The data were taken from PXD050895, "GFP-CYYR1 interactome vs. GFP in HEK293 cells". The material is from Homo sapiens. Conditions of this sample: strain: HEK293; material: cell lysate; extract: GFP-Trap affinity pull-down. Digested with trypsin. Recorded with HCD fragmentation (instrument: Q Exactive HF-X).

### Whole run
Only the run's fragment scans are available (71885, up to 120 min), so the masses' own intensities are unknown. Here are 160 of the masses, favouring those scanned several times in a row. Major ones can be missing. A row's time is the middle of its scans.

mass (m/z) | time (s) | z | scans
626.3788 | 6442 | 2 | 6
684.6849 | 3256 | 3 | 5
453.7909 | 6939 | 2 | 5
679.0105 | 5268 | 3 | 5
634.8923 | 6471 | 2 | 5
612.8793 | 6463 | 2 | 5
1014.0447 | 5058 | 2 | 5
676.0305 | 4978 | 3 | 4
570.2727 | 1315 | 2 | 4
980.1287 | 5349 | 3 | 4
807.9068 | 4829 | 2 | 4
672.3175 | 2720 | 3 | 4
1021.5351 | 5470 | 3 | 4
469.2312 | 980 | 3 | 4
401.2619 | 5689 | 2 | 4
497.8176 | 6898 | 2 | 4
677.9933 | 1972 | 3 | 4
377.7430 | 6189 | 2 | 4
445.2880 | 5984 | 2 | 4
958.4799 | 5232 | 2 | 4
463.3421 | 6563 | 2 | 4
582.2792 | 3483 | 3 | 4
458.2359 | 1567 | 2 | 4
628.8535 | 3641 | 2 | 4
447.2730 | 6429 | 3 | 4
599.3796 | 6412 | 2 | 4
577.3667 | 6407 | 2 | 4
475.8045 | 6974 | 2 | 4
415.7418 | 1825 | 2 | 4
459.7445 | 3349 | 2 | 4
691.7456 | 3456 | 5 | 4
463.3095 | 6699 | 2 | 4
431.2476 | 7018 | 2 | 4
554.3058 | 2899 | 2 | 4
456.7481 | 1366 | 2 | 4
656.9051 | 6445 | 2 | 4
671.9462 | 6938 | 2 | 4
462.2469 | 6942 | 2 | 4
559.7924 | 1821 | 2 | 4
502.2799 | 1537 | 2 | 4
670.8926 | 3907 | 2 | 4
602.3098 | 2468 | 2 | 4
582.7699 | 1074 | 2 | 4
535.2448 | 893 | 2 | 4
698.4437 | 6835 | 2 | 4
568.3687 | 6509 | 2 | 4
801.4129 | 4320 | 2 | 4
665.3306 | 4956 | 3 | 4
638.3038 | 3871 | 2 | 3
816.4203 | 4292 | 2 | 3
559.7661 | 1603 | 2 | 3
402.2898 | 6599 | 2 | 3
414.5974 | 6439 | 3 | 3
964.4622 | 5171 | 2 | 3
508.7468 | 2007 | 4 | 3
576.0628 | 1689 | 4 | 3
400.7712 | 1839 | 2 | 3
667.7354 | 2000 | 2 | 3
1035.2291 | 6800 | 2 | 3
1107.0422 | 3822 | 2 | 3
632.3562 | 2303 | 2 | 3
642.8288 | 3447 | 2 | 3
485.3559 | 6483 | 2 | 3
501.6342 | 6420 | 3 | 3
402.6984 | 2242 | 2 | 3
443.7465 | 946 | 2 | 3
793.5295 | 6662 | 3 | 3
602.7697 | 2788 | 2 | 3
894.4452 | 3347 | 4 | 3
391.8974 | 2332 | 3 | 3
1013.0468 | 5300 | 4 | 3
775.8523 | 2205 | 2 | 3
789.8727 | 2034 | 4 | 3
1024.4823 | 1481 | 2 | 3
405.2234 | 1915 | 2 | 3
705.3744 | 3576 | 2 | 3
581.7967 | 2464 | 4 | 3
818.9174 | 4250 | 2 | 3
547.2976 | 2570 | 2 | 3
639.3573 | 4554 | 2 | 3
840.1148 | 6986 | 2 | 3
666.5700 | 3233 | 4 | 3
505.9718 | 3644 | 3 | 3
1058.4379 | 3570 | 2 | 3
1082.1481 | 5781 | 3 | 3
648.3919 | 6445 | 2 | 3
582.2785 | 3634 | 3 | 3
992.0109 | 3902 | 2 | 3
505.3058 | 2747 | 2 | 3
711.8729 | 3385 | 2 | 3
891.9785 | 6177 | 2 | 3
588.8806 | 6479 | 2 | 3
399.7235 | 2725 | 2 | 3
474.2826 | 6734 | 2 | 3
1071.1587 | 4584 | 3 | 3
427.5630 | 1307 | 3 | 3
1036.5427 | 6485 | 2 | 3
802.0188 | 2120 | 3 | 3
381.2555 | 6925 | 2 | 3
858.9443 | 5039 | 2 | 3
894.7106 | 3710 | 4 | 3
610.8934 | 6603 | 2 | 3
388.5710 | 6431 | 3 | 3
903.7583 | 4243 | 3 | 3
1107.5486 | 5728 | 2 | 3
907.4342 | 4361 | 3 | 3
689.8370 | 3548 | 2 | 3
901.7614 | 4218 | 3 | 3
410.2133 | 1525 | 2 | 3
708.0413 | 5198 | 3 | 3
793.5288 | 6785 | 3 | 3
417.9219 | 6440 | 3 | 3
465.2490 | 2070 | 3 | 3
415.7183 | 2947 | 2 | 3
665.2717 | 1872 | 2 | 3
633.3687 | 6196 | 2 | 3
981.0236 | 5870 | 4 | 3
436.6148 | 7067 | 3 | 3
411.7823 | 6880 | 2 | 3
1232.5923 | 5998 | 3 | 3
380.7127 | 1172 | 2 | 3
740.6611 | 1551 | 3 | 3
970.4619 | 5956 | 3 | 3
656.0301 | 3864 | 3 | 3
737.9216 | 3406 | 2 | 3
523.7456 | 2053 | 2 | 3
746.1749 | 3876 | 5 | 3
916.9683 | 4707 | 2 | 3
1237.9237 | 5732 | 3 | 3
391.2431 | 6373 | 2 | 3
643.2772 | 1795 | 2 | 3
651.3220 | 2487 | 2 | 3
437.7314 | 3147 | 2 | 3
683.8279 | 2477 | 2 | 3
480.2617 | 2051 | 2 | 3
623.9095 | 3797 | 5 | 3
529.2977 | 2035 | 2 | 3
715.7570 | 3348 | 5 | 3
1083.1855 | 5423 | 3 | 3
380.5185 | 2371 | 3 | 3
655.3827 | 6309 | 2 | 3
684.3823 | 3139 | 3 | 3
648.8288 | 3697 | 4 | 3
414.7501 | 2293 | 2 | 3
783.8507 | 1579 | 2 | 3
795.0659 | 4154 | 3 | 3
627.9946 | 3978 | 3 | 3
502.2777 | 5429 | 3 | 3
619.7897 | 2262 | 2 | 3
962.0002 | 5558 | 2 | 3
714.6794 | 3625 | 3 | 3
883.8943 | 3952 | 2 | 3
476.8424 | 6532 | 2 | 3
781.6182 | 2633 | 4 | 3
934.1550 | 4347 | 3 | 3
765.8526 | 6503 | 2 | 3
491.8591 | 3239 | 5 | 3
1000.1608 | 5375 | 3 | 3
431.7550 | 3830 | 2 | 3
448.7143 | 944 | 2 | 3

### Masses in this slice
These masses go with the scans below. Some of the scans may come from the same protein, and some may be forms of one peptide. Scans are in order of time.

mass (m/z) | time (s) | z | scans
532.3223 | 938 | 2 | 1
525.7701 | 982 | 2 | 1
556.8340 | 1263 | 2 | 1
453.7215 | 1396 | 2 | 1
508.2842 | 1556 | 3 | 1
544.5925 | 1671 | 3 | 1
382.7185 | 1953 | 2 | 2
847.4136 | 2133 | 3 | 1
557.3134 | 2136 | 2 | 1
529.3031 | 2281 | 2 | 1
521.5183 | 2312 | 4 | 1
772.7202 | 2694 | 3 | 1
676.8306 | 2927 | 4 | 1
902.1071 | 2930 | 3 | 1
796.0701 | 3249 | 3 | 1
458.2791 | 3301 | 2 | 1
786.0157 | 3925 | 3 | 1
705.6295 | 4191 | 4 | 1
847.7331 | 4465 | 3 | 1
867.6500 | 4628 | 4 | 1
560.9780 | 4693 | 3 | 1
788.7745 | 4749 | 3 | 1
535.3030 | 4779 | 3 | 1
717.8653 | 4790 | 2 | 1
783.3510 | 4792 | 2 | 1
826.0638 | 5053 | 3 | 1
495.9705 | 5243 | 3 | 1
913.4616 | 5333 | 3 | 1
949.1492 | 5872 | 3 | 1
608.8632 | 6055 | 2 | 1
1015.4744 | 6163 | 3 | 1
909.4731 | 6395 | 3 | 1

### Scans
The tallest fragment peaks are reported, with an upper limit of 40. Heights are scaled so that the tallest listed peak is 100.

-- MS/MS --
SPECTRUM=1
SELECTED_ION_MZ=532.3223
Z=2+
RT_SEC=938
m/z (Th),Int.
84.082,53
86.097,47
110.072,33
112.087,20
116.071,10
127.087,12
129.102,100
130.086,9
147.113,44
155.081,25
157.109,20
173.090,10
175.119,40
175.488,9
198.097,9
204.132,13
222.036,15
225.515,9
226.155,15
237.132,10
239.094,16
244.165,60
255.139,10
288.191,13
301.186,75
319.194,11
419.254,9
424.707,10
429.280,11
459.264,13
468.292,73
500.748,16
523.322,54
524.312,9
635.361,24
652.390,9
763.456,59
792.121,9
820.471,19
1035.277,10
ID: RHELVKGPK
Reliability: confident
From: Replication termination factor 2 (RTF2, Q9BY42)
Fragment matches: 129.102 [y(1)-H2O] | 301.186 [y(3)] | 244.165 [y(2)] | 763.456 [b(6)] | 84.082 [imm(K-NH3)] | 86.097 [imm(L/I)] | 147.113 [y(1)] | 110.072 [imm(H)] | 155.081 [internal GP] | 635.361 [b(5)] | 112.087 [imm(R-NH3)] | 820.471 [b(7)] | 226.155 [y(2)-H2O] | 459.264 [b(8) 2+] | 127.087 [internal GP-CO] | 429.280 [y(4)] | 130.086 [y(1)-NH3]

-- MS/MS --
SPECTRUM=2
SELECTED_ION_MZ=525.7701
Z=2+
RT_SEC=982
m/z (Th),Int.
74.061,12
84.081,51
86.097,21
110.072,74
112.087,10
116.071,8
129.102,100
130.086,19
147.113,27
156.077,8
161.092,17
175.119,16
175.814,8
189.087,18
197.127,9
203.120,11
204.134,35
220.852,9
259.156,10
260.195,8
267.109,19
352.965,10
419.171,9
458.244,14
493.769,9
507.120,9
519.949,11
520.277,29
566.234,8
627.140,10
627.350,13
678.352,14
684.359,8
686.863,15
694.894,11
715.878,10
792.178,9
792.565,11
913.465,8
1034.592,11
ID: HEANNPQLK
Reliability: confident
From: Stress-induced-phosphoprotein 1 (STIP1, P31948)
Fragment matches: 129.102 [y(1)-H2O] | 110.072 [imm(H)] | 84.081 [imm(K-NH3)] | 147.113 [y(1)] | 86.097 [imm(L/I)] | 267.109 [b(2)] | 130.086 [y(1)-NH3] | 260.195 [y(2)] | 566.234 [b(5)] | 913.465 [y(8)]

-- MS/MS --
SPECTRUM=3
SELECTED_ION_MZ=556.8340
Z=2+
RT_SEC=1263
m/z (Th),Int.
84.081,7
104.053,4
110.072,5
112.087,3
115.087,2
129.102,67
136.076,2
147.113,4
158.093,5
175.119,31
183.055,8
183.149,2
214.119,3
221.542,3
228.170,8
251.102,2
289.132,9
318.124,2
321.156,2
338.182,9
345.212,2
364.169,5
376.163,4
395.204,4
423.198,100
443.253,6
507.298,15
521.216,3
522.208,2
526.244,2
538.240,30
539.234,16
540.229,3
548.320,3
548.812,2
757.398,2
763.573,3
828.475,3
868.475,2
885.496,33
ID: VKGPVRMPTK
Reliability: confident
From: Small ribosomal subunit protein uS10 (RPS20, P60866)
Fragment matches: 129.102 [y(1)-H2O] | 885.496 [y(8)] | 507.298 [y(9) 2+] | 228.170 [b(2)] | 84.081 [imm(K-NH3)] | 443.253 [y(8) 2+] | 104.053 [imm(M)] | 147.113 [y(1)] | 828.475 [y(7)] | 112.087 [imm(R-NH3)] | 548.320 [precursor-NH3 2+] | 868.475 [y(8)-NH3] | 345.212 [y(3)]

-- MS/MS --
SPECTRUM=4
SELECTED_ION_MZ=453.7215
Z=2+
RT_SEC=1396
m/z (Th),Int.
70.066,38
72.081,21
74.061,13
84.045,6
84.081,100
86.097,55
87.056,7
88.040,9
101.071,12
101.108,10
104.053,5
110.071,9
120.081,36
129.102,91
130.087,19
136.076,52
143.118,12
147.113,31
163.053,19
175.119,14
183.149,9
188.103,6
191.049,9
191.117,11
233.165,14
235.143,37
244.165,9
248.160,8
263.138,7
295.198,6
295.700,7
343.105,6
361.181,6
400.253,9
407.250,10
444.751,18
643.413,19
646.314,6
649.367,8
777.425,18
ID: SCDAAAAVAK
Reliability: tentative
From: CDK2-associated and cullin domain-containing protein 1 (CACUL1, Q86Y37), if the peptide is right
Fragment matches: 84.081 [imm(K-NH3)] | 129.102 [y(1)-H2O] | 147.113 [y(1)] | 72.081 [imm(V)] | 130.087 [y(1)-NH3] | 163.053 [a(2)] | 101.108 [imm(K)] | 88.040 [imm(D)] | 191.049 [b(2)]

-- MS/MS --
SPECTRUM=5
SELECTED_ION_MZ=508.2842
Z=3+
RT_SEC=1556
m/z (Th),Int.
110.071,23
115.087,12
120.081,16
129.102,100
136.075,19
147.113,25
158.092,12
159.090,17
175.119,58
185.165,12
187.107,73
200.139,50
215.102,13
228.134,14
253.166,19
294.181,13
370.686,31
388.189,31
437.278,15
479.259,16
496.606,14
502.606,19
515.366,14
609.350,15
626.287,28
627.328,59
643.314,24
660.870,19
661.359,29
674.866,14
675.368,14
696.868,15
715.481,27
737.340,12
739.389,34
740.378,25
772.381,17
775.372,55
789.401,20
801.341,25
ID: none found

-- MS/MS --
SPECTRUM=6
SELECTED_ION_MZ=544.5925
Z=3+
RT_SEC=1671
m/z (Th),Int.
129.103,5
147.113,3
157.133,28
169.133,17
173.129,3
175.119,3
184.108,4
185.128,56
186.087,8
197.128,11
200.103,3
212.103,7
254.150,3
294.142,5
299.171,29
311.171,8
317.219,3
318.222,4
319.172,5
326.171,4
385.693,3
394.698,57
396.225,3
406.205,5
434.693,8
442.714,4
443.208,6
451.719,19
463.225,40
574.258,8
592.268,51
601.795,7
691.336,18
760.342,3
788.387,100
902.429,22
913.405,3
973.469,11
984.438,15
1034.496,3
ID: LSDNPAWEGDKGNTK
Reliability: fairly confident
From: Replication termination factor 2 (RTF2, Q9BY42)
Fragment matches: 601.795 [y(11) 2+] | 129.103 [y(1)-H2O] | 913.405 [b(8)] | 147.113 [y(1)] | 173.129 [a(2)] | 1034.496 [y(9)]
Looks chimeric with: IANPVEGSSGR, 2+, precursor 543.78. Ions: 175.119 [y(1)] | 185.128 [b(2)] | 299.171 [b(3)] | 319.172 [y(3)] | 396.225 [b(4)] | 406.205 [y(4)] | 463.225 [y(5)] | 592.268 [y(6)] | 691.336 [y(7)] | 788.387 [y(8)] | 902.429 [y(9)] | 973.469 [y(10)]

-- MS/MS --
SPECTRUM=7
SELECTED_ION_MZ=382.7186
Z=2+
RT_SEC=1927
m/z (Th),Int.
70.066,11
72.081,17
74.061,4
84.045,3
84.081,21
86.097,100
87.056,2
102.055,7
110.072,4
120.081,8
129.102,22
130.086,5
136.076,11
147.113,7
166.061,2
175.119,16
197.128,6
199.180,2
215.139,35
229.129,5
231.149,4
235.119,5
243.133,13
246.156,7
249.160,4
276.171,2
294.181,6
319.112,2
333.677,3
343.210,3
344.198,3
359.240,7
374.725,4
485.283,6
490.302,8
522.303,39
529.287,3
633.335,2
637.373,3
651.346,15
ID: unassigned

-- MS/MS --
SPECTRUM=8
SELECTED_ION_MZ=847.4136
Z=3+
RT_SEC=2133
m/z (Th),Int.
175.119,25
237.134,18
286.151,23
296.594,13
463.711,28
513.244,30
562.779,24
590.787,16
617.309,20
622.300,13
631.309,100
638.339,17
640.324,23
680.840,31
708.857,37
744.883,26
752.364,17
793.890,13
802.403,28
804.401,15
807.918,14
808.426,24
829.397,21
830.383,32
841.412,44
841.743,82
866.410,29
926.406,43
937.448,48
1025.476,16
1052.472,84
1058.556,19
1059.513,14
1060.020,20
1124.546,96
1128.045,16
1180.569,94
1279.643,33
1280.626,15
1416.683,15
ID: ERHPGSFDVVHVKDANGNSFATR
Reliability: confident
From: Small ribosomal subunit protein eS4, X isoform (RPS4X, P62701) (or a close relative)
Fragment matches: 631.309 [b(11) 2+] | 1124.546 [b(10)] | 1180.569 [y(11)] | 1052.472 [y(10)] | 841.743 [precursor-NH3 3+] | 937.448 [y(9)] | 841.412 [precursor-H2O 3+] | 926.406 [b(8)] | 708.857 [y(13) 2+] | 1279.643 [y(12)] | 680.840 [b(12) 2+] | 513.244 [b(9) 2+] | 866.410 [y(8)] | 802.403 [b(14) 2+] | 463.711 [b(8) 2+] | 744.883 [b(13) 2+] | 175.119 [y(1)] | 808.426 [y(15) 2+ isotope] | 562.779 [b(10) 2+] | 286.151 [b(2)] | 640.324 [y(12) 2+] | 829.397 [b(15)-NH3 2+] | 1060.020 [y(20) 2+ isotope] | 237.134 [internal VH] | 752.364 [y(7)] | 590.787 [y(11) 2+] | 1025.476 [b(9)] | 1128.045 [y(21) 2+] | 1416.683 [y(13)] | 804.401 [y(22) 3+] | 807.918 [y(15) 2+] | 1059.513 [y(20) 2+] | 793.890 [b(14)-NH3 2+] | 622.300 [b(11)-H2O 2+]

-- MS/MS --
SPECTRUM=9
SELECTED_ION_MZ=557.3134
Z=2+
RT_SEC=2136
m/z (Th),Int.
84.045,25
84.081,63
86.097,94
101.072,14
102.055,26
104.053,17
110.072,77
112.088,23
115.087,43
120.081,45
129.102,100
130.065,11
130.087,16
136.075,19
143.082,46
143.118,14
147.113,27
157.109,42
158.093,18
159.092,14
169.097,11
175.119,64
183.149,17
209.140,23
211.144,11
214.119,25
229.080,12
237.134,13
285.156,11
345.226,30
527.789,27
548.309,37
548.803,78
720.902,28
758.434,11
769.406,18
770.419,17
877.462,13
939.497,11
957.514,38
ID: RPIVACELGR
Reliability: fairly confident
From: Replication termination factor 2 (RTF2, Q9BY42)
Fragment matches: 86.097 [imm(L/I)] | 548.803 [precursor-NH3 2+] | 175.119 [y(1)] | 157.109 [y(1)-H2O] | 957.514 [y(9)] | 548.309 [precursor-H2O 2+] | 345.226 [y(3)] | 102.055 [imm(E)] | 84.045 [imm(E-H2O)] | 112.088 [imm(R-NH3)] | 769.406 [b(7)] | 158.093 [y(1)-NH3] | 237.134 [b(2)-NH3] | 939.497 [b(9)]

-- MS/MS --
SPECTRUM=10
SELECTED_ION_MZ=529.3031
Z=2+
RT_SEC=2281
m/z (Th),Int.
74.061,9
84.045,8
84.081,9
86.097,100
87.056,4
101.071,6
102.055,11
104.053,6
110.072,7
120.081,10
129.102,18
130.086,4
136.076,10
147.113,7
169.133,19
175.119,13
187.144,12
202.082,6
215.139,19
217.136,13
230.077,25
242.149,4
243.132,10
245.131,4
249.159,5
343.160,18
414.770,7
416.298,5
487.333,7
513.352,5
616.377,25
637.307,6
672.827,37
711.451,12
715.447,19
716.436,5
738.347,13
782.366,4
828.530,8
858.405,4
ID: NDLVEALKR
Reliability: confident
From: F-actin-capping protein subunit beta (CAPZB, P47756)
Fragment matches: 86.097 [imm(L/I)] | 616.377 [y(5)] | 230.077 [b(2)] | 715.447 [y(6)] | 343.160 [b(3)] | 175.119 [y(1)] | 102.055 [imm(E)] | 84.081 [imm(K-NH3)] | 828.530 [y(7)] | 84.045 [imm(E-H2O)] | 487.333 [y(4)] | 414.770 [y(7) 2+] | 202.082 [a(2)] | 416.298 [y(3)] | 87.056 [a(1)]

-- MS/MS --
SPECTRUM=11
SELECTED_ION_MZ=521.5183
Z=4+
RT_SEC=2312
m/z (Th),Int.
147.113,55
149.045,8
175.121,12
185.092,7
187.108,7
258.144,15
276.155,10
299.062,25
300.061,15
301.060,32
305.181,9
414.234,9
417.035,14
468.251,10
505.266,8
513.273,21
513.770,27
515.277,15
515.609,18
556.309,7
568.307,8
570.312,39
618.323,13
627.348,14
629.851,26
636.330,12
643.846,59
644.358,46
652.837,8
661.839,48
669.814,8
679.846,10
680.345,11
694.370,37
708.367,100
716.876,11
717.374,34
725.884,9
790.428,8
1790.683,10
ID: MREIVHIQAGQCGNQIGTK
Reliability: tentative
From: Tubulin beta-6 chain (TUBB6, Q9BUF5), if the peptide is right
Fragment matches: 147.113 [y(1)] | 305.181 [y(3)] | 568.307 [b(10) 2+]

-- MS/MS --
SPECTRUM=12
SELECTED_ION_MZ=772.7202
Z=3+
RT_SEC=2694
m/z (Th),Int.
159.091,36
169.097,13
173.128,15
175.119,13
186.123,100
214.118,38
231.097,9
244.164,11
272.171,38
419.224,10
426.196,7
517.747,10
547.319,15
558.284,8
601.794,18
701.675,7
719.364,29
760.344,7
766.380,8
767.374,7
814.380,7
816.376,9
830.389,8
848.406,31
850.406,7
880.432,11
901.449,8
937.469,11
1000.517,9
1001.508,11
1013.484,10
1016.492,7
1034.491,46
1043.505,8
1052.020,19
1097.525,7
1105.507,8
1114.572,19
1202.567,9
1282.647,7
ID: NVTELKLSDNPAWEGDKGNTK
Reliability: confident
From: Replication termination factor 2 (RTF2, Q9BY42)
Fragment matches: 186.123 [a(2)] | 1034.491 [y(9)] | 214.118 [b(2)] | 159.091 [imm(W)] | 848.406 [y(8)] | 719.364 [y(7)] | 1052.020 [y(19) 2+] | 1114.572 [b(10)] | 601.794 [y(11) 2+] | 547.319 [y(5)] | 169.097 [internal PA] | 880.432 [y(16) 2+] | 1001.508 [y(18) 2+] | 419.224 [y(4)] | 517.747 [y(9) 2+] | 1202.567 [y(11)] | 816.376 [y(15) 2+] | 231.097 [internal TE] | 1000.517 [b(9)] | 830.389 [y(8)-H2O] | 1105.507 [y(10)] | 1043.505 [y(19)-NH3 2+] | 426.196 [b(4)-H2O] | 1282.647 [b(12)] | 1016.492 [y(9)-H2O]

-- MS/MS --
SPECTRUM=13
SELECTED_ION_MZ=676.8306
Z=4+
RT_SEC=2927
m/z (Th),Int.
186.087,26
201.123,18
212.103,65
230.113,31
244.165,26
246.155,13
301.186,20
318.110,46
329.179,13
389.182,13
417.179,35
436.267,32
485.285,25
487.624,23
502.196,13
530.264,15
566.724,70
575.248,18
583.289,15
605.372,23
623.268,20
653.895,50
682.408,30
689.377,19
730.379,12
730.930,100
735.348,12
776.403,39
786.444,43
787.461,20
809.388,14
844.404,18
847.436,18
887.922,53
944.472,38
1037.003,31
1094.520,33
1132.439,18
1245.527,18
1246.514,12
ID: ASAVTAMGQLSSQGLHAPTSPEHAEAR
Reliability: fairly confident
From: Integrator complex assembly factor BRAT1 (BRAT1, Q6PJG6)
Fragment matches: 212.103 [b(3)-H2O] | 887.922 [y(17) 2+] | 944.472 [y(18) 2+] | 1094.520 [y(10)] | 230.113 [b(3)] | 1037.003 [y(20) 2+] | 301.186 [a(4)] | 844.404 [y(16) 2+] | 583.289 [y(5)] | 809.388 [y(7)] | 389.182 [y(11) 3+] | 246.155 [y(2)] | 329.179 [b(4)] | 735.348 [y(21) 3+]
Looks chimeric with: HWNHPDSEELPGPPVVKPQSVTVR, 4+, precursor 677.10. Ions: 575.248 [b(4)] | 786.444 [y(7)] | 1132.439 [b(9)] | 1245.527 [b(10)]

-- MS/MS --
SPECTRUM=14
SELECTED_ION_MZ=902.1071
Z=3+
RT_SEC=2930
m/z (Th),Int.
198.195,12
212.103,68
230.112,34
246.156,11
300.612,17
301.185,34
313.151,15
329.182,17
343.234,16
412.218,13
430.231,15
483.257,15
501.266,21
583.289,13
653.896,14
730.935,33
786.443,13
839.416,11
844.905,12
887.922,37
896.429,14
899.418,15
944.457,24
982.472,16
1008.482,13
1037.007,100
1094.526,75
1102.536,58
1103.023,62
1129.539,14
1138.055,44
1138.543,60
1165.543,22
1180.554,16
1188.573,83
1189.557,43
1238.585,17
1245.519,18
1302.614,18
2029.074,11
Same neutral mass as scan 13, in a different charge state and at about the same time. Recurring here: that scan's b(3), b(4), y(2), y(5), y(10), y(17) 2+, y(18) 2+ and y(20) 2+.
ID: ASAVTAMGQLSSQGLHAPTSPEHAEAR
Reliability: confident
From: Integrator complex assembly factor BRAT1 (BRAT1, Q6PJG6)
Fragment matches: 1037.007 [y(20) 2+] | 1188.573 [y(23) 2+] | 1094.526 [y(10)] | 212.103 [b(3)-H2O] | 1102.536 [y(21) 2+] | 1138.055 [y(22) 2+] | 887.922 [y(17) 2+] | 230.112 [b(3)] | 301.185 [a(4)] | 944.457 [y(18) 2+] | 1165.543 [y(11)] | 501.266 [b(6)] | 1302.614 [y(12)] | 329.182 [b(4)] | 430.231 [b(5)] | 483.257 [b(6)-H2O] | 896.429 [y(8)] | 1129.539 [y(22)-NH3 2+] | 583.289 [y(5)] | 1008.482 [y(19) 2+] | 412.218 [b(5)-H2O] | 246.156 [y(2)]

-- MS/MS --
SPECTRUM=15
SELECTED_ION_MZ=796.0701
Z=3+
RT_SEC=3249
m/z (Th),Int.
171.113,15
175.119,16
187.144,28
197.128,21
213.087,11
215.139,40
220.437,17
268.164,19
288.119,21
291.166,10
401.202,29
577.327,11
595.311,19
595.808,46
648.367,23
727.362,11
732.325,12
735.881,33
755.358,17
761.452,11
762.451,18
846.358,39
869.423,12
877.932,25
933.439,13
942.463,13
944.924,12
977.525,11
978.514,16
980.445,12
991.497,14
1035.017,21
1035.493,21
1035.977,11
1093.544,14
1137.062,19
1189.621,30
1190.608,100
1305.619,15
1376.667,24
ID: IGFSVQPDRLELGKPDNNDGSK
Reliability: fairly confident
From: E3 ubiquitin-protein ligase UBR5 (UBR5, O95071)
Fragment matches: 846.358 [y(8)] | 877.932 [y(16) 2+] | 1035.017 [y(19) 2+] | 1137.062 [y(21) 2+] | 171.113 [b(2)] | 991.497 [y(18) 2+] | 869.423 [y(16)-NH3 2+] | 291.166 [y(3)]

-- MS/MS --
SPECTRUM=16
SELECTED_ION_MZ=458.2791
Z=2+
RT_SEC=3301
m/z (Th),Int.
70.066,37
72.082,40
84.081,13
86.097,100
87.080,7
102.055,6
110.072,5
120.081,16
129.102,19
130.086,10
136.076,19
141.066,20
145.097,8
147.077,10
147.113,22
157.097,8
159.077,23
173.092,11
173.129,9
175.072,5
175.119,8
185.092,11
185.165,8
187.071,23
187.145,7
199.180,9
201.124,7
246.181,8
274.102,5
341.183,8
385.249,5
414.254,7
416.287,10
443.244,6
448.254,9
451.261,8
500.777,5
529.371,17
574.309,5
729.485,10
ID: ADSLLAVVK
Reliability: confident
From: Scaffold attachment factor B1 (SAFB, Q15424) (or a close relative)
Fragment matches: 86.097 [imm(L/I)] | 72.082 [imm(V)] | 159.077 [a(2)] | 187.071 [b(2)] | 147.113 [y(1)] | 129.102 [y(1)-H2O] | 529.371 [y(5)] | 84.081 [imm(K-NH3)] | 416.287 [y(4)] | 729.485 [y(7)] | 130.086 [y(1)-NH3] | 173.129 [internal SL-CO] | 246.181 [y(2)] | 201.124 [internal SL] | 274.102 [b(3)]

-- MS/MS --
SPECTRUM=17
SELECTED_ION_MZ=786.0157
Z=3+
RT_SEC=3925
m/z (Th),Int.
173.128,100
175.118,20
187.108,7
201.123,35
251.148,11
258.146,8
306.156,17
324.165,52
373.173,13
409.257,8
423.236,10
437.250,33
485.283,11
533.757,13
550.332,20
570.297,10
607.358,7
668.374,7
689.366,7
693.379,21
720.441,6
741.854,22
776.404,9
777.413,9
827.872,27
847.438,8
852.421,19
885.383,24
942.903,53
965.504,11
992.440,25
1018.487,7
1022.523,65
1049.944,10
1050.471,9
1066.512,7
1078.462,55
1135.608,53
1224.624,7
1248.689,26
ID: SLGDVDDGDTVTDFMAQERER
Reliability: fairly confident
From: Ribosome-releasing factor 2, mitochondrial (GFM2, Q969S9)
Fragment matches: 173.128 [a(2)] | 1078.462 [y(19) 2+] | 942.903 [y(16) 2+] | 201.123 [b(2)] | 827.872 [y(14) 2+] | 992.440 [y(17) 2+] | 885.383 [y(15) 2+] | 741.854 [y(12) 2+] | 175.118 [y(1)] | 373.173 [b(4)] | 533.757 [y(8) 2+] | 1049.944 [y(18) 2+] | 258.146 [b(3)] | 1066.512 [y(8)]

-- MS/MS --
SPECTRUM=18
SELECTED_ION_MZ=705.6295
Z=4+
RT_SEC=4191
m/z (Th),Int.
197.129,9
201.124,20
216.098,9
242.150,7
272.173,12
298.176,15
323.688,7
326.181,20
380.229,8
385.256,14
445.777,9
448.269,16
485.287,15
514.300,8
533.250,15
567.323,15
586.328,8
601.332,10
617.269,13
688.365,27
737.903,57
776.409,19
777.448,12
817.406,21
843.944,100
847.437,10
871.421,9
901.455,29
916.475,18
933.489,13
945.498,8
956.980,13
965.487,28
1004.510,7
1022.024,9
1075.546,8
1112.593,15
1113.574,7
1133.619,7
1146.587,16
ID: TVKHPTLLQDPDLRQFLESSELPR
Reliability: confident
From: Sorting nexin-2 (SNX2, O60749)
Fragment matches: 843.944 [y(14) 2+] | 737.903 [y(12) 2+] | 901.455 [y(15) 2+] | 965.487 [y(16) 2+] | 688.365 [y(6)] | 817.406 [y(7)] | 201.124 [b(2)] | 448.269 [b(4)-H2O] | 567.323 [b(10) 2+] | 385.256 [y(3)] | 956.980 [y(16)-NH3 2+] | 777.448 [b(7)] | 272.173 [y(2)] | 601.332 [y(5)] | 1022.024 [y(17) 2+] | 445.777 [b(8) 2+] | 945.498 [b(16) 2+] | 514.300 [y(4)] | 380.229 [b(7)-H2O 2+] | 1133.619 [b(10)] | 323.688 [b(6)-H2O 2+] | 242.150 [internal LQ]

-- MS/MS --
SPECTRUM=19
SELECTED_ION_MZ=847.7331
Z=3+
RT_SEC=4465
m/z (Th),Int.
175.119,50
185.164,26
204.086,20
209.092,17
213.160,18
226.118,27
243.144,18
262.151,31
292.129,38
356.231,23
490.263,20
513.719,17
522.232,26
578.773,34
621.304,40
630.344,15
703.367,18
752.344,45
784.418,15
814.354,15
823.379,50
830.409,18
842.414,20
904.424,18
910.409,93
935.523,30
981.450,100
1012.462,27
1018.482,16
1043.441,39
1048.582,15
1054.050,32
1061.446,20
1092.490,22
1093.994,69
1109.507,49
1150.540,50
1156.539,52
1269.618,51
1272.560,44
ID: AFNTDHQTQLLYQASAMMVESR
Reliability: confident
From: DNA repair protein RAD51 homolog 1 (RAD51, Q06609)
Fragment matches: 981.450 [y(9)] | 910.409 [y(8)] | 1156.539 [b(10)] | 1269.618 [b(11)] | 823.379 [y(7)] | 175.119 [y(1)] | 1109.507 [y(10)] | 752.344 [y(6)] | 1272.560 [y(11)] | 621.304 [y(5)] | 1043.441 [b(9)] | 292.129 [internal YQ] | 578.773 [b(10) 2+] | 262.151 [y(2)] | 522.232 [b(9) 2+] | 1092.490 [y(10)-NH3] | 490.263 [y(4)] | 513.719 [b(9)-NH3 2+] | 814.354 [b(7)]

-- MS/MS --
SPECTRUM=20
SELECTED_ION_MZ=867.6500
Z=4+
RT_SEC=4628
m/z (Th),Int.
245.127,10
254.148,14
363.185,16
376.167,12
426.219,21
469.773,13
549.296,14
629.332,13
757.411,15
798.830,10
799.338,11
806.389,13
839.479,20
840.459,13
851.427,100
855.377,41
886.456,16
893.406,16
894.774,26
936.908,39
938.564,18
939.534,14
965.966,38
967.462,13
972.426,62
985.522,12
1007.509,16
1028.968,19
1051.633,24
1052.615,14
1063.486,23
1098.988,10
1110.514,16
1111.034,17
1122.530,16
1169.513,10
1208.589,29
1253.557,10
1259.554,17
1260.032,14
ID: NSTRTDYEYQHSNLYAISAMDGVPFMISEK
Reliability: fairly confident
From: Multivesicular body subunit 12B (MVB12B, Q9H7P6)
Fragment matches: 851.427 [y(7)] | 972.426 [b(16) 2+] | 855.377 [b(14) 2+] | 936.908 [b(15) 2+] | 1063.486 [b(18)-H2O 2+] | 426.219 [y(7) 2+] | 1028.968 [b(17) 2+] | 1259.554 [b(22) 2+] | 1007.509 [y(9)] | 1122.530 [y(10)] | 363.185 [y(3)] | 254.148 [internal GVP] | 376.167 [internal PFM] | 799.338 [b(13) 2+ isotope] | 1098.988 [b(19)-H2O 2+] | 245.127 [internal PF] | 798.830 [b(13) 2+]

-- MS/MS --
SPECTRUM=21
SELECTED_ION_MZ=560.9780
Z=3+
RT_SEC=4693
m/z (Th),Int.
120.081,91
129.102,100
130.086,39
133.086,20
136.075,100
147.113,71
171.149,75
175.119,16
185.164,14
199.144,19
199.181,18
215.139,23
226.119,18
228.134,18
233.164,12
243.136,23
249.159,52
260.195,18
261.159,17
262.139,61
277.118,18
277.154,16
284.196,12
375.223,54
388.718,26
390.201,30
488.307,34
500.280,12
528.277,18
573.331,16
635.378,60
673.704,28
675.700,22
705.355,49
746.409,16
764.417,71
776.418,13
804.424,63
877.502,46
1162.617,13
ID: LYNKDAVIEFLLDK
Reliability: confident
From: Replication termination factor 2 (RTF2, Q9BY42)
Fragment matches: 136.075 [imm(Y)] | 129.102 [y(1)-H2O] | 120.081 [imm(F)] | 147.113 [y(1)] | 764.417 [y(6)] | 804.424 [b(7)] | 262.139 [y(2)] | 635.378 [y(5)] | 375.223 [y(3)] | 249.159 [a(2)] | 705.355 [b(6)] | 877.502 [y(7)] | 130.086 [y(1)-NH3] | 488.307 [y(4)] | 390.201 [internal IEF] | 243.136 [internal IE] | 215.139 [internal IE-CO] | 277.118 [internal EF] | 261.159 [internal FL] | 746.409 [y(6)-H2O] | 277.154 [b(2)] | 284.196 [internal AVI] | 233.164 [internal FL-CO]

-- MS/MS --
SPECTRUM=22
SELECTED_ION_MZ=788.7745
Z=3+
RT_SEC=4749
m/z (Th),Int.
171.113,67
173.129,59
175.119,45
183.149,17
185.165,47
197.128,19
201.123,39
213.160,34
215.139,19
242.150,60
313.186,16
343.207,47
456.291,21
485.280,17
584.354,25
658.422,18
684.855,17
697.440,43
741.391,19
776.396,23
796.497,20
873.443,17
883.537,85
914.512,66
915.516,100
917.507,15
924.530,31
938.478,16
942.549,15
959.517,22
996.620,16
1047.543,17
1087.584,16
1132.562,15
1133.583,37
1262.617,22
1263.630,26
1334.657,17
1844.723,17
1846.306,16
ID: SIPLRGSAAALCNNLSVLQLPAR
Reliability: fairly confident
From: WD repeat-containing protein 54 (WDR54, Q9H977)
Fragment matches: 883.537 [y(8)] | 173.129 [a(2)] | 343.207 [y(3)] | 175.119 [y(1)] | 697.440 [y(6)] | 201.123 [b(2)] | 924.530 [b(10)] | 584.354 [y(5)] | 776.396 [b(16)-NH3 2+] | 456.291 [y(4)] | 796.497 [y(7)] | 741.391 [b(15) 2+] | 684.855 [b(14) 2+] | 996.620 [y(9)]

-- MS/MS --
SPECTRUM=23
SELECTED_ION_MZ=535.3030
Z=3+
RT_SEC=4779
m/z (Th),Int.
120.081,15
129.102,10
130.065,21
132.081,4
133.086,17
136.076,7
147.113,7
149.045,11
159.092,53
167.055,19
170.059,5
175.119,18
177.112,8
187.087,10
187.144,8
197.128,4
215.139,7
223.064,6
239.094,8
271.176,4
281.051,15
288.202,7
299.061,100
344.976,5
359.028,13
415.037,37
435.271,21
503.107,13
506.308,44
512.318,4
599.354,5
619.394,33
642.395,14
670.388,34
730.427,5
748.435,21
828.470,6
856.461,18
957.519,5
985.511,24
ID: LRLESAWEIAFIR
Reliability: confident
From: Syntaxin-binding protein 4 (STXBP4, Q6ZWJ1)
Fragment matches: 159.092 [imm(W)] | 506.308 [y(4)] | 670.388 [b(6)] | 619.394 [y(5)] | 985.511 [b(8)] | 435.271 [y(3)] | 748.435 [y(6)] | 856.461 [b(7)] | 175.119 [y(1)] | 120.081 [imm(F)] | 642.395 [a(6)] | 288.202 [y(2)] | 828.470 [a(7)] | 730.427 [y(6)-H2O] | 599.354 [b(5)] | 957.519 [a(8)] | 271.176 [y(2)-NH3] | 512.318 [b(4)]

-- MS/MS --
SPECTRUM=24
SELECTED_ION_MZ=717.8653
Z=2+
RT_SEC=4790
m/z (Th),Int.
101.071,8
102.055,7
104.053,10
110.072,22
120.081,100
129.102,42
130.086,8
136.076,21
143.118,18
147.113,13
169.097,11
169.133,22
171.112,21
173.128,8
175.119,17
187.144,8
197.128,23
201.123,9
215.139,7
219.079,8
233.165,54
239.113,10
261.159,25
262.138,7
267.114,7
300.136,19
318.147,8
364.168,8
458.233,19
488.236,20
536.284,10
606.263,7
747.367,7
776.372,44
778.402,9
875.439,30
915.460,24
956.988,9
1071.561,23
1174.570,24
ID: FICPVVGLEMNGR
Reliability: confident
From: Replication termination factor 2 (RTF2, Q9BY42)
Fragment matches: 120.081 [imm(F)] | 233.165 [a(2)] | 776.372 [y(7)] | 875.439 [y(8)] | 261.159 [b(2)] | 1174.570 [y(11)] | 197.128 [internal PV] | 1071.561 [y(10)] | 169.133 [internal PV-CO] | 300.136 [internal CPV] | 175.119 [y(1)] | 104.053 [imm(M)] | 536.284 [y(10) 2+] | 364.168 [b(3)] | 606.263 [y(5)] | 102.055 [imm(E)]
Looks chimeric with: VAM(ox)FLTDSNNIKEVLLFPAMKPEDK, 4+, precursor 717.37. Ions: 147.113 [y(1)] | 171.112 [b(2)] | 262.138 [y(2)] | 318.147 [b(3)] | 488.236 [y(4)] | 747.367 [y(6)] | 915.460 [y(8)]

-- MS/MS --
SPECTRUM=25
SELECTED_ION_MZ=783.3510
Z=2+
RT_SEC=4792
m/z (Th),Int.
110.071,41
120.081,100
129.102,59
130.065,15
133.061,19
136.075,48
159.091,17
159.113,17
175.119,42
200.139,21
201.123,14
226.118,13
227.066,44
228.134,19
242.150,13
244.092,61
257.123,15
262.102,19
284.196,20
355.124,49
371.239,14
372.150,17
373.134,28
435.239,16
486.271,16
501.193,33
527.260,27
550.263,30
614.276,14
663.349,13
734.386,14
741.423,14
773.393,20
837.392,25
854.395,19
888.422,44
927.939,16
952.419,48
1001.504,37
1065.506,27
ID: (ac)-SDQQLDCALDLM(ox)R
Reliability: confident
From: F-actin-capping protein subunit beta (CAPZB, P47756)
Fragment matches: 355.124 [b(3)-H2O] | 952.419 [y(8)] | 227.066 [b(2)-H2O] | 888.422 [y(8)-CH4SO] | 175.119 [y(1)] | 1001.504 [y(9)-CH4SO] | 501.193 [b(4)] | 550.263 [y(4)] | 373.134 [b(3)] | 1065.506 [y(9)] | 837.392 [y(7)] | 773.393 [y(7)-CH4SO] | 372.150 [internal DQQ] | 435.239 [y(3)] | 614.276 [b(5)] | 734.386 [y(6)] | 371.239 [y(3)-CH4SO] | 663.349 [y(5)]

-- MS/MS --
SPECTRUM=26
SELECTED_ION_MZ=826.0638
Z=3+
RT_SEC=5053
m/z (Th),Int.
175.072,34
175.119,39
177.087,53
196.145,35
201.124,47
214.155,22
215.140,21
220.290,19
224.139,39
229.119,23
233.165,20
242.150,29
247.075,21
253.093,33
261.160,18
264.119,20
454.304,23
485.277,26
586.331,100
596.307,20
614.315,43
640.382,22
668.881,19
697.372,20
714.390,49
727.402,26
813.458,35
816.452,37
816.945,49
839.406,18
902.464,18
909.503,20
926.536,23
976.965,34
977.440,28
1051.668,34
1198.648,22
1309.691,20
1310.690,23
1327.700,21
ID: MDLTAKELTEEKESAFEFLSSA
Reliability: tentative
From: Malate dehydrogenase, cytoplasmic (MDH1, P40925), if the peptide is right
Fragment matches: 177.087 [y(2)] | 976.965 [b(17) 2+] | 247.075 [b(2)] | 264.119 [y(3)] | 902.464 [b(8)]

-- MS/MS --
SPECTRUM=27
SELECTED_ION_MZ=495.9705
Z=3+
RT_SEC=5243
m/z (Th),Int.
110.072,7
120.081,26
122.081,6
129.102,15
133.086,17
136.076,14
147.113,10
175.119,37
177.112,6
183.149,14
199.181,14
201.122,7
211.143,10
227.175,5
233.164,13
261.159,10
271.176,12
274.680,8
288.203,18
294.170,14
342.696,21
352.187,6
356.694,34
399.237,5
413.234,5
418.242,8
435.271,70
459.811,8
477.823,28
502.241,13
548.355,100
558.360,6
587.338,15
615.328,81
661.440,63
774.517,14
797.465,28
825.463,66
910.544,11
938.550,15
ID: LRECLPLIIFLR
Reliability: confident
From: Small ribosomal subunit protein eS4, X isoform (RPS4X, P62701)
Fragment matches: 548.355 [y(4)] | 615.328 [b(5)] | 435.271 [y(3)] | 825.463 [b(7)] | 661.440 [y(5)] | 175.119 [y(1)] | 356.694 [b(6) 2+] | 797.465 [a(7)] | 120.081 [imm(F)] | 288.203 [y(2)] | 938.550 [b(8)] | 199.181 [internal LI-CO] | 774.517 [y(6)] | 183.149 [internal LP-CO] | 233.164 [internal IF-CO] | 502.241 [b(4)] | 271.176 [y(2)-NH3] | 261.159 [internal IF] | 211.143 [internal LP] | 418.242 [y(3)-NH3] | 274.680 [y(4) 2+] | 413.234 [b(7) 2+] | 227.175 [internal LI] | 399.237 [b(3)]

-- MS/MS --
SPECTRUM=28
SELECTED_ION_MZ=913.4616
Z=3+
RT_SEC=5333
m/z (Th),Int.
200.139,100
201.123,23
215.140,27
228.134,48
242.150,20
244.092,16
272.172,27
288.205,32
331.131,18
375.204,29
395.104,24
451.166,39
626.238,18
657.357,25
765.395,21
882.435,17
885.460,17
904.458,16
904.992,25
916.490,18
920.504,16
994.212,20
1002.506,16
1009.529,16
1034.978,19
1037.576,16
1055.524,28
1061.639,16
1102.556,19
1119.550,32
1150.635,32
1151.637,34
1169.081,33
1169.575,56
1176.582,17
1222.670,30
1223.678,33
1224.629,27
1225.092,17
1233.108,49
ID: no reliable match

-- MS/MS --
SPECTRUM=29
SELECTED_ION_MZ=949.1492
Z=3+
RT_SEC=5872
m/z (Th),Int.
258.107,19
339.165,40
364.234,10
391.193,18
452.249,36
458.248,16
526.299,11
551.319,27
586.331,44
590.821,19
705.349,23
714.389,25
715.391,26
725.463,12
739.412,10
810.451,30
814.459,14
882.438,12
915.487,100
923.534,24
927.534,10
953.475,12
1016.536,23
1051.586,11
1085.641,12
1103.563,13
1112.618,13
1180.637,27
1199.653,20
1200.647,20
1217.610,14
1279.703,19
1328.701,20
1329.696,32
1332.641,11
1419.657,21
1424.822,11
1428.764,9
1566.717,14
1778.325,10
ID: LLHFVEAIQEVFSDNSTPLSNLSER
Reliability: confident
From: Syntaxin-binding protein 4 (STXBP4, Q6ZWJ1)
Fragment matches: 915.487 [y(8)] | 810.451 [b(7)] | 1180.637 [b(10)] | 923.534 [b(8)] | 1016.536 [y(9)] | 705.349 [y(6)] | 1419.657 [y(13)] | 590.821 [b(10) 2+] | 1279.703 [b(11)] | 258.107 [internal QE] | 391.193 [y(3)] | 458.248 [y(8) 2+] | 1217.610 [y(11)] | 1103.563 [y(10)] | 1051.586 [b(9)] | 1332.641 [y(12)] | 526.299 [b(9) 2+] | 739.412 [b(6)] | 364.234 [b(3)]

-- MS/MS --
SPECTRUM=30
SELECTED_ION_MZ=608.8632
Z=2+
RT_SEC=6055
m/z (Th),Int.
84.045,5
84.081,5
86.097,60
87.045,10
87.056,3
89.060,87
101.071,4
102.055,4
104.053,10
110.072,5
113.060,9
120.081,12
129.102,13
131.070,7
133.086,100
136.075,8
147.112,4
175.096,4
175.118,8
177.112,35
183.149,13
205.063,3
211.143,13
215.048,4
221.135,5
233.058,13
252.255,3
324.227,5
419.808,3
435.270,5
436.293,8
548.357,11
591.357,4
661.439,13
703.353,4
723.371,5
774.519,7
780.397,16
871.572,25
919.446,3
Compared with scan 27, this peptide measures about 269.18 Da lighter. The peaks in common include that scan's y(1), y(3), y(4), y(5) and y(6). Shifted by that mass: scan 27's b(4) to 233.058 (b(2) here).
ID: ECLPLIIFLR
Reliability: fairly confident
From: Small ribosomal subunit protein eS4, X isoform (RPS4X, P62701)
Fragment matches: 86.097 [imm(L/I)] | 871.572 [y(7)] | 661.439 [y(5)] | 233.058 [b(2)] | 120.081 [imm(F)] | 548.357 [y(4)] | 436.293 [y(7) 2+] | 175.118 [y(1)] | 774.519 [y(6)] | 435.270 [y(3)] | 84.045 [imm(E-H2O)] | 324.227 [internal LPL] | 102.055 [a(1)] | 215.048 [b(2)-H2O] | 205.063 [a(2)]

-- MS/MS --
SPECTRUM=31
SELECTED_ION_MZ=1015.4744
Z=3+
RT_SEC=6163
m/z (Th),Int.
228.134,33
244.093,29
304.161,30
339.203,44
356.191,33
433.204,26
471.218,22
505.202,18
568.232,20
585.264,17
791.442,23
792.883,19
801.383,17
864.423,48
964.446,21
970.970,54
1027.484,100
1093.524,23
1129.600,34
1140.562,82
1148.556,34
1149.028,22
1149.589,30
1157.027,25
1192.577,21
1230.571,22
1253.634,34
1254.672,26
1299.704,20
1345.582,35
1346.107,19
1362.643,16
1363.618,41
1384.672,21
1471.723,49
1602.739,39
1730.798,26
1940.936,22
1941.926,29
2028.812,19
ID: NLQDNFQEDPIQMSMIIYSCLKEER
Reliability: confident
From: Signal transducer and activator of transcription 1-alpha/beta (STAT1, P42224)
Fragment matches: 1027.484 [y(8)] | 1140.562 [y(9)] | 970.970 [y(16) 2+] | 1471.723 [y(12)] | 864.423 [y(7)] | 339.203 [internal PIQ] | 1602.739 [y(13)] | 1253.634 [y(10)] | 1148.556 [y(19)-NH3 2+] | 356.191 [b(3)] | 228.134 [b(2)] | 304.161 [y(2)] | 1941.926 [y(16) isotope] | 244.093 [internal QD] | 433.204 [y(3)] | 1730.798 [y(14)] | 1157.027 [y(19) 2+] | 1940.936 [y(16)] | 471.218 [b(4)] | 1230.571 [y(20) 2+] | 1384.672 [y(11)] | 568.232 [b(5)-NH3] | 792.883 [y(13)-H2O 2+] | 505.202 [internal QDNF] | 585.264 [b(5)] | 1362.643 [b(23)-NH3 2+]

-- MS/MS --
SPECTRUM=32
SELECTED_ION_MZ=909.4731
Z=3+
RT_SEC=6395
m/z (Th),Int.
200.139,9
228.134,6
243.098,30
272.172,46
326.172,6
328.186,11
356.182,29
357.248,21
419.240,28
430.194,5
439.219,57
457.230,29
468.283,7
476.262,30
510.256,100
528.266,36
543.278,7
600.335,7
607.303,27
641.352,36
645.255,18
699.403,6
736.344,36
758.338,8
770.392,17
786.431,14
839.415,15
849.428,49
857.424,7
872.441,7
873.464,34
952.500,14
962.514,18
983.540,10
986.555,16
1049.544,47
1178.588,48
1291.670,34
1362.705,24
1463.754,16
ID: NLSDLIDLVPSLCEDLLSSVDQPLK
Reliability: fairly confident
From: F-actin-capping protein subunit beta (CAPZB, P47756)
Fragment matches: 873.464 [y(8)] | 357.248 [y(3)] | 986.555 [y(9)] | 786.431 [y(7)] | 983.540 [b(9)] | 200.139 [a(2)] | 543.278 [b(5)] | 872.441 [y(16) 2+] | 600.335 [y(5)] | 468.283 [y(4)-NH3] | 228.134 [b(2)] | 699.403 [y(6)] | 430.194 [b(4)]

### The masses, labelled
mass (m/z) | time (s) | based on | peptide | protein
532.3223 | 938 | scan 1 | RHELVKGPK | RTF2
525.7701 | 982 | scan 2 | HEANNPQLK | STIP1
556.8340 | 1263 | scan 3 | VKGPVRMPTK | RPS20
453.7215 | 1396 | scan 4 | SCDAAAAVAK (uncertain) | CACUL1, if the peptide is right
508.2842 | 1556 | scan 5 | unlabelled | -
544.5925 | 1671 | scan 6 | LSDNPAWEGDKGNTK | RTF2
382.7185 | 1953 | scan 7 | unlabelled | -
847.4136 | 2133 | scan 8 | ERHPGSFDVVHVKDANGNSFATR | RPS4X (or a close relative)
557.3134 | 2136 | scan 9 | RPIVACELGR | RTF2
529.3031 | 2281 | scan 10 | NDLVEALKR | CAPZB
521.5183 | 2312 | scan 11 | MREIVHIQAGQCGNQIGTK (uncertain) | TUBB6, if the peptide is right
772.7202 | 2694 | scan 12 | NVTELKLSDNPAWEGDKGNTK | RTF2
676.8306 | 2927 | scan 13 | ASAVTAMGQLSSQGLHAPTSPEHAEAR | BRAT1
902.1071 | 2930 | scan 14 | ASAVTAMGQLSSQGLHAPTSPEHAEAR | BRAT1
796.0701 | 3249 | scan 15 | IGFSVQPDRLELGKPDNNDGSK | UBR5
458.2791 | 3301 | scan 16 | ADSLLAVVK | SAFB (or a close relative)
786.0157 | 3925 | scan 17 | SLGDVDDGDTVTDFMAQERER | GFM2
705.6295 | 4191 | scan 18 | TVKHPTLLQDPDLRQFLESSELPR | SNX2
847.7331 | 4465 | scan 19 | AFNTDHQTQLLYQASAMMVESR | RAD51
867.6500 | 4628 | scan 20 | NSTRTDYEYQHSNLYAISAMDGVPFMISEK | MVB12B
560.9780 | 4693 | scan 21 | LYNKDAVIEFLLDK | RTF2
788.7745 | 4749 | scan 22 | SIPLRGSAAALCNNLSVLQLPAR | WDR54
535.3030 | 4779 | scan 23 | LRLESAWEIAFIR | STXBP4
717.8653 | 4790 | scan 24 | FICPVVGLEMNGR | RTF2
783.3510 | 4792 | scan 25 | (ac)-SDQQLDCALDLM(ox)R | CAPZB
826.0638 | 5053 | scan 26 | MDLTAKELTEEKESAFEFLSSA (uncertain) | MDH1, if the peptide is right
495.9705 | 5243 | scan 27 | LRECLPLIIFLR | RPS4X
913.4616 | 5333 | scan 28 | unlabelled | -
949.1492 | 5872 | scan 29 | LLHFVEAIQEVFSDNSTPLSNLSER | STXBP4
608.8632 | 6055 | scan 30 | ECLPLIIFLR | RPS4X
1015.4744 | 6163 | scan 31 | NLQDNFQEDPIQMSMIIYSCLKEER | STAT1
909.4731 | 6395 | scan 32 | NLSDLIDLVPSLCEDLLSSVDQPLK | CAPZB

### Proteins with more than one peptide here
- Scans 1, 6, 9, 12, 21 and 24: 6 peptides of Replication termination factor 2 (RTF2, Q9BY42). These scans cover residues 11-19, 46-69, 87-107 and 119-131 of its 306 residues.
- Scans 8, 27 and 30: 3 peptides of Small ribosomal subunit protein eS4, X isoform (RPS4X, P62701). These scans cover residues 38-49 and 199-221 of its 263 residues. 1 of the peptides could also come from a close relative.
- Scans 10, 25 and 32: 3 peptides of F-actin-capping protein subunit beta (CAPZB, P47756). These scans cover residues 2-14, 24-48 and 260-268 of its 272 residues.
- Scans 23 and 29: 2 peptides of Syntaxin-binding protein 4 (STXBP4, Q6ZWJ1). These scans cover residues 95-107 and 430-454 of its 553 residues.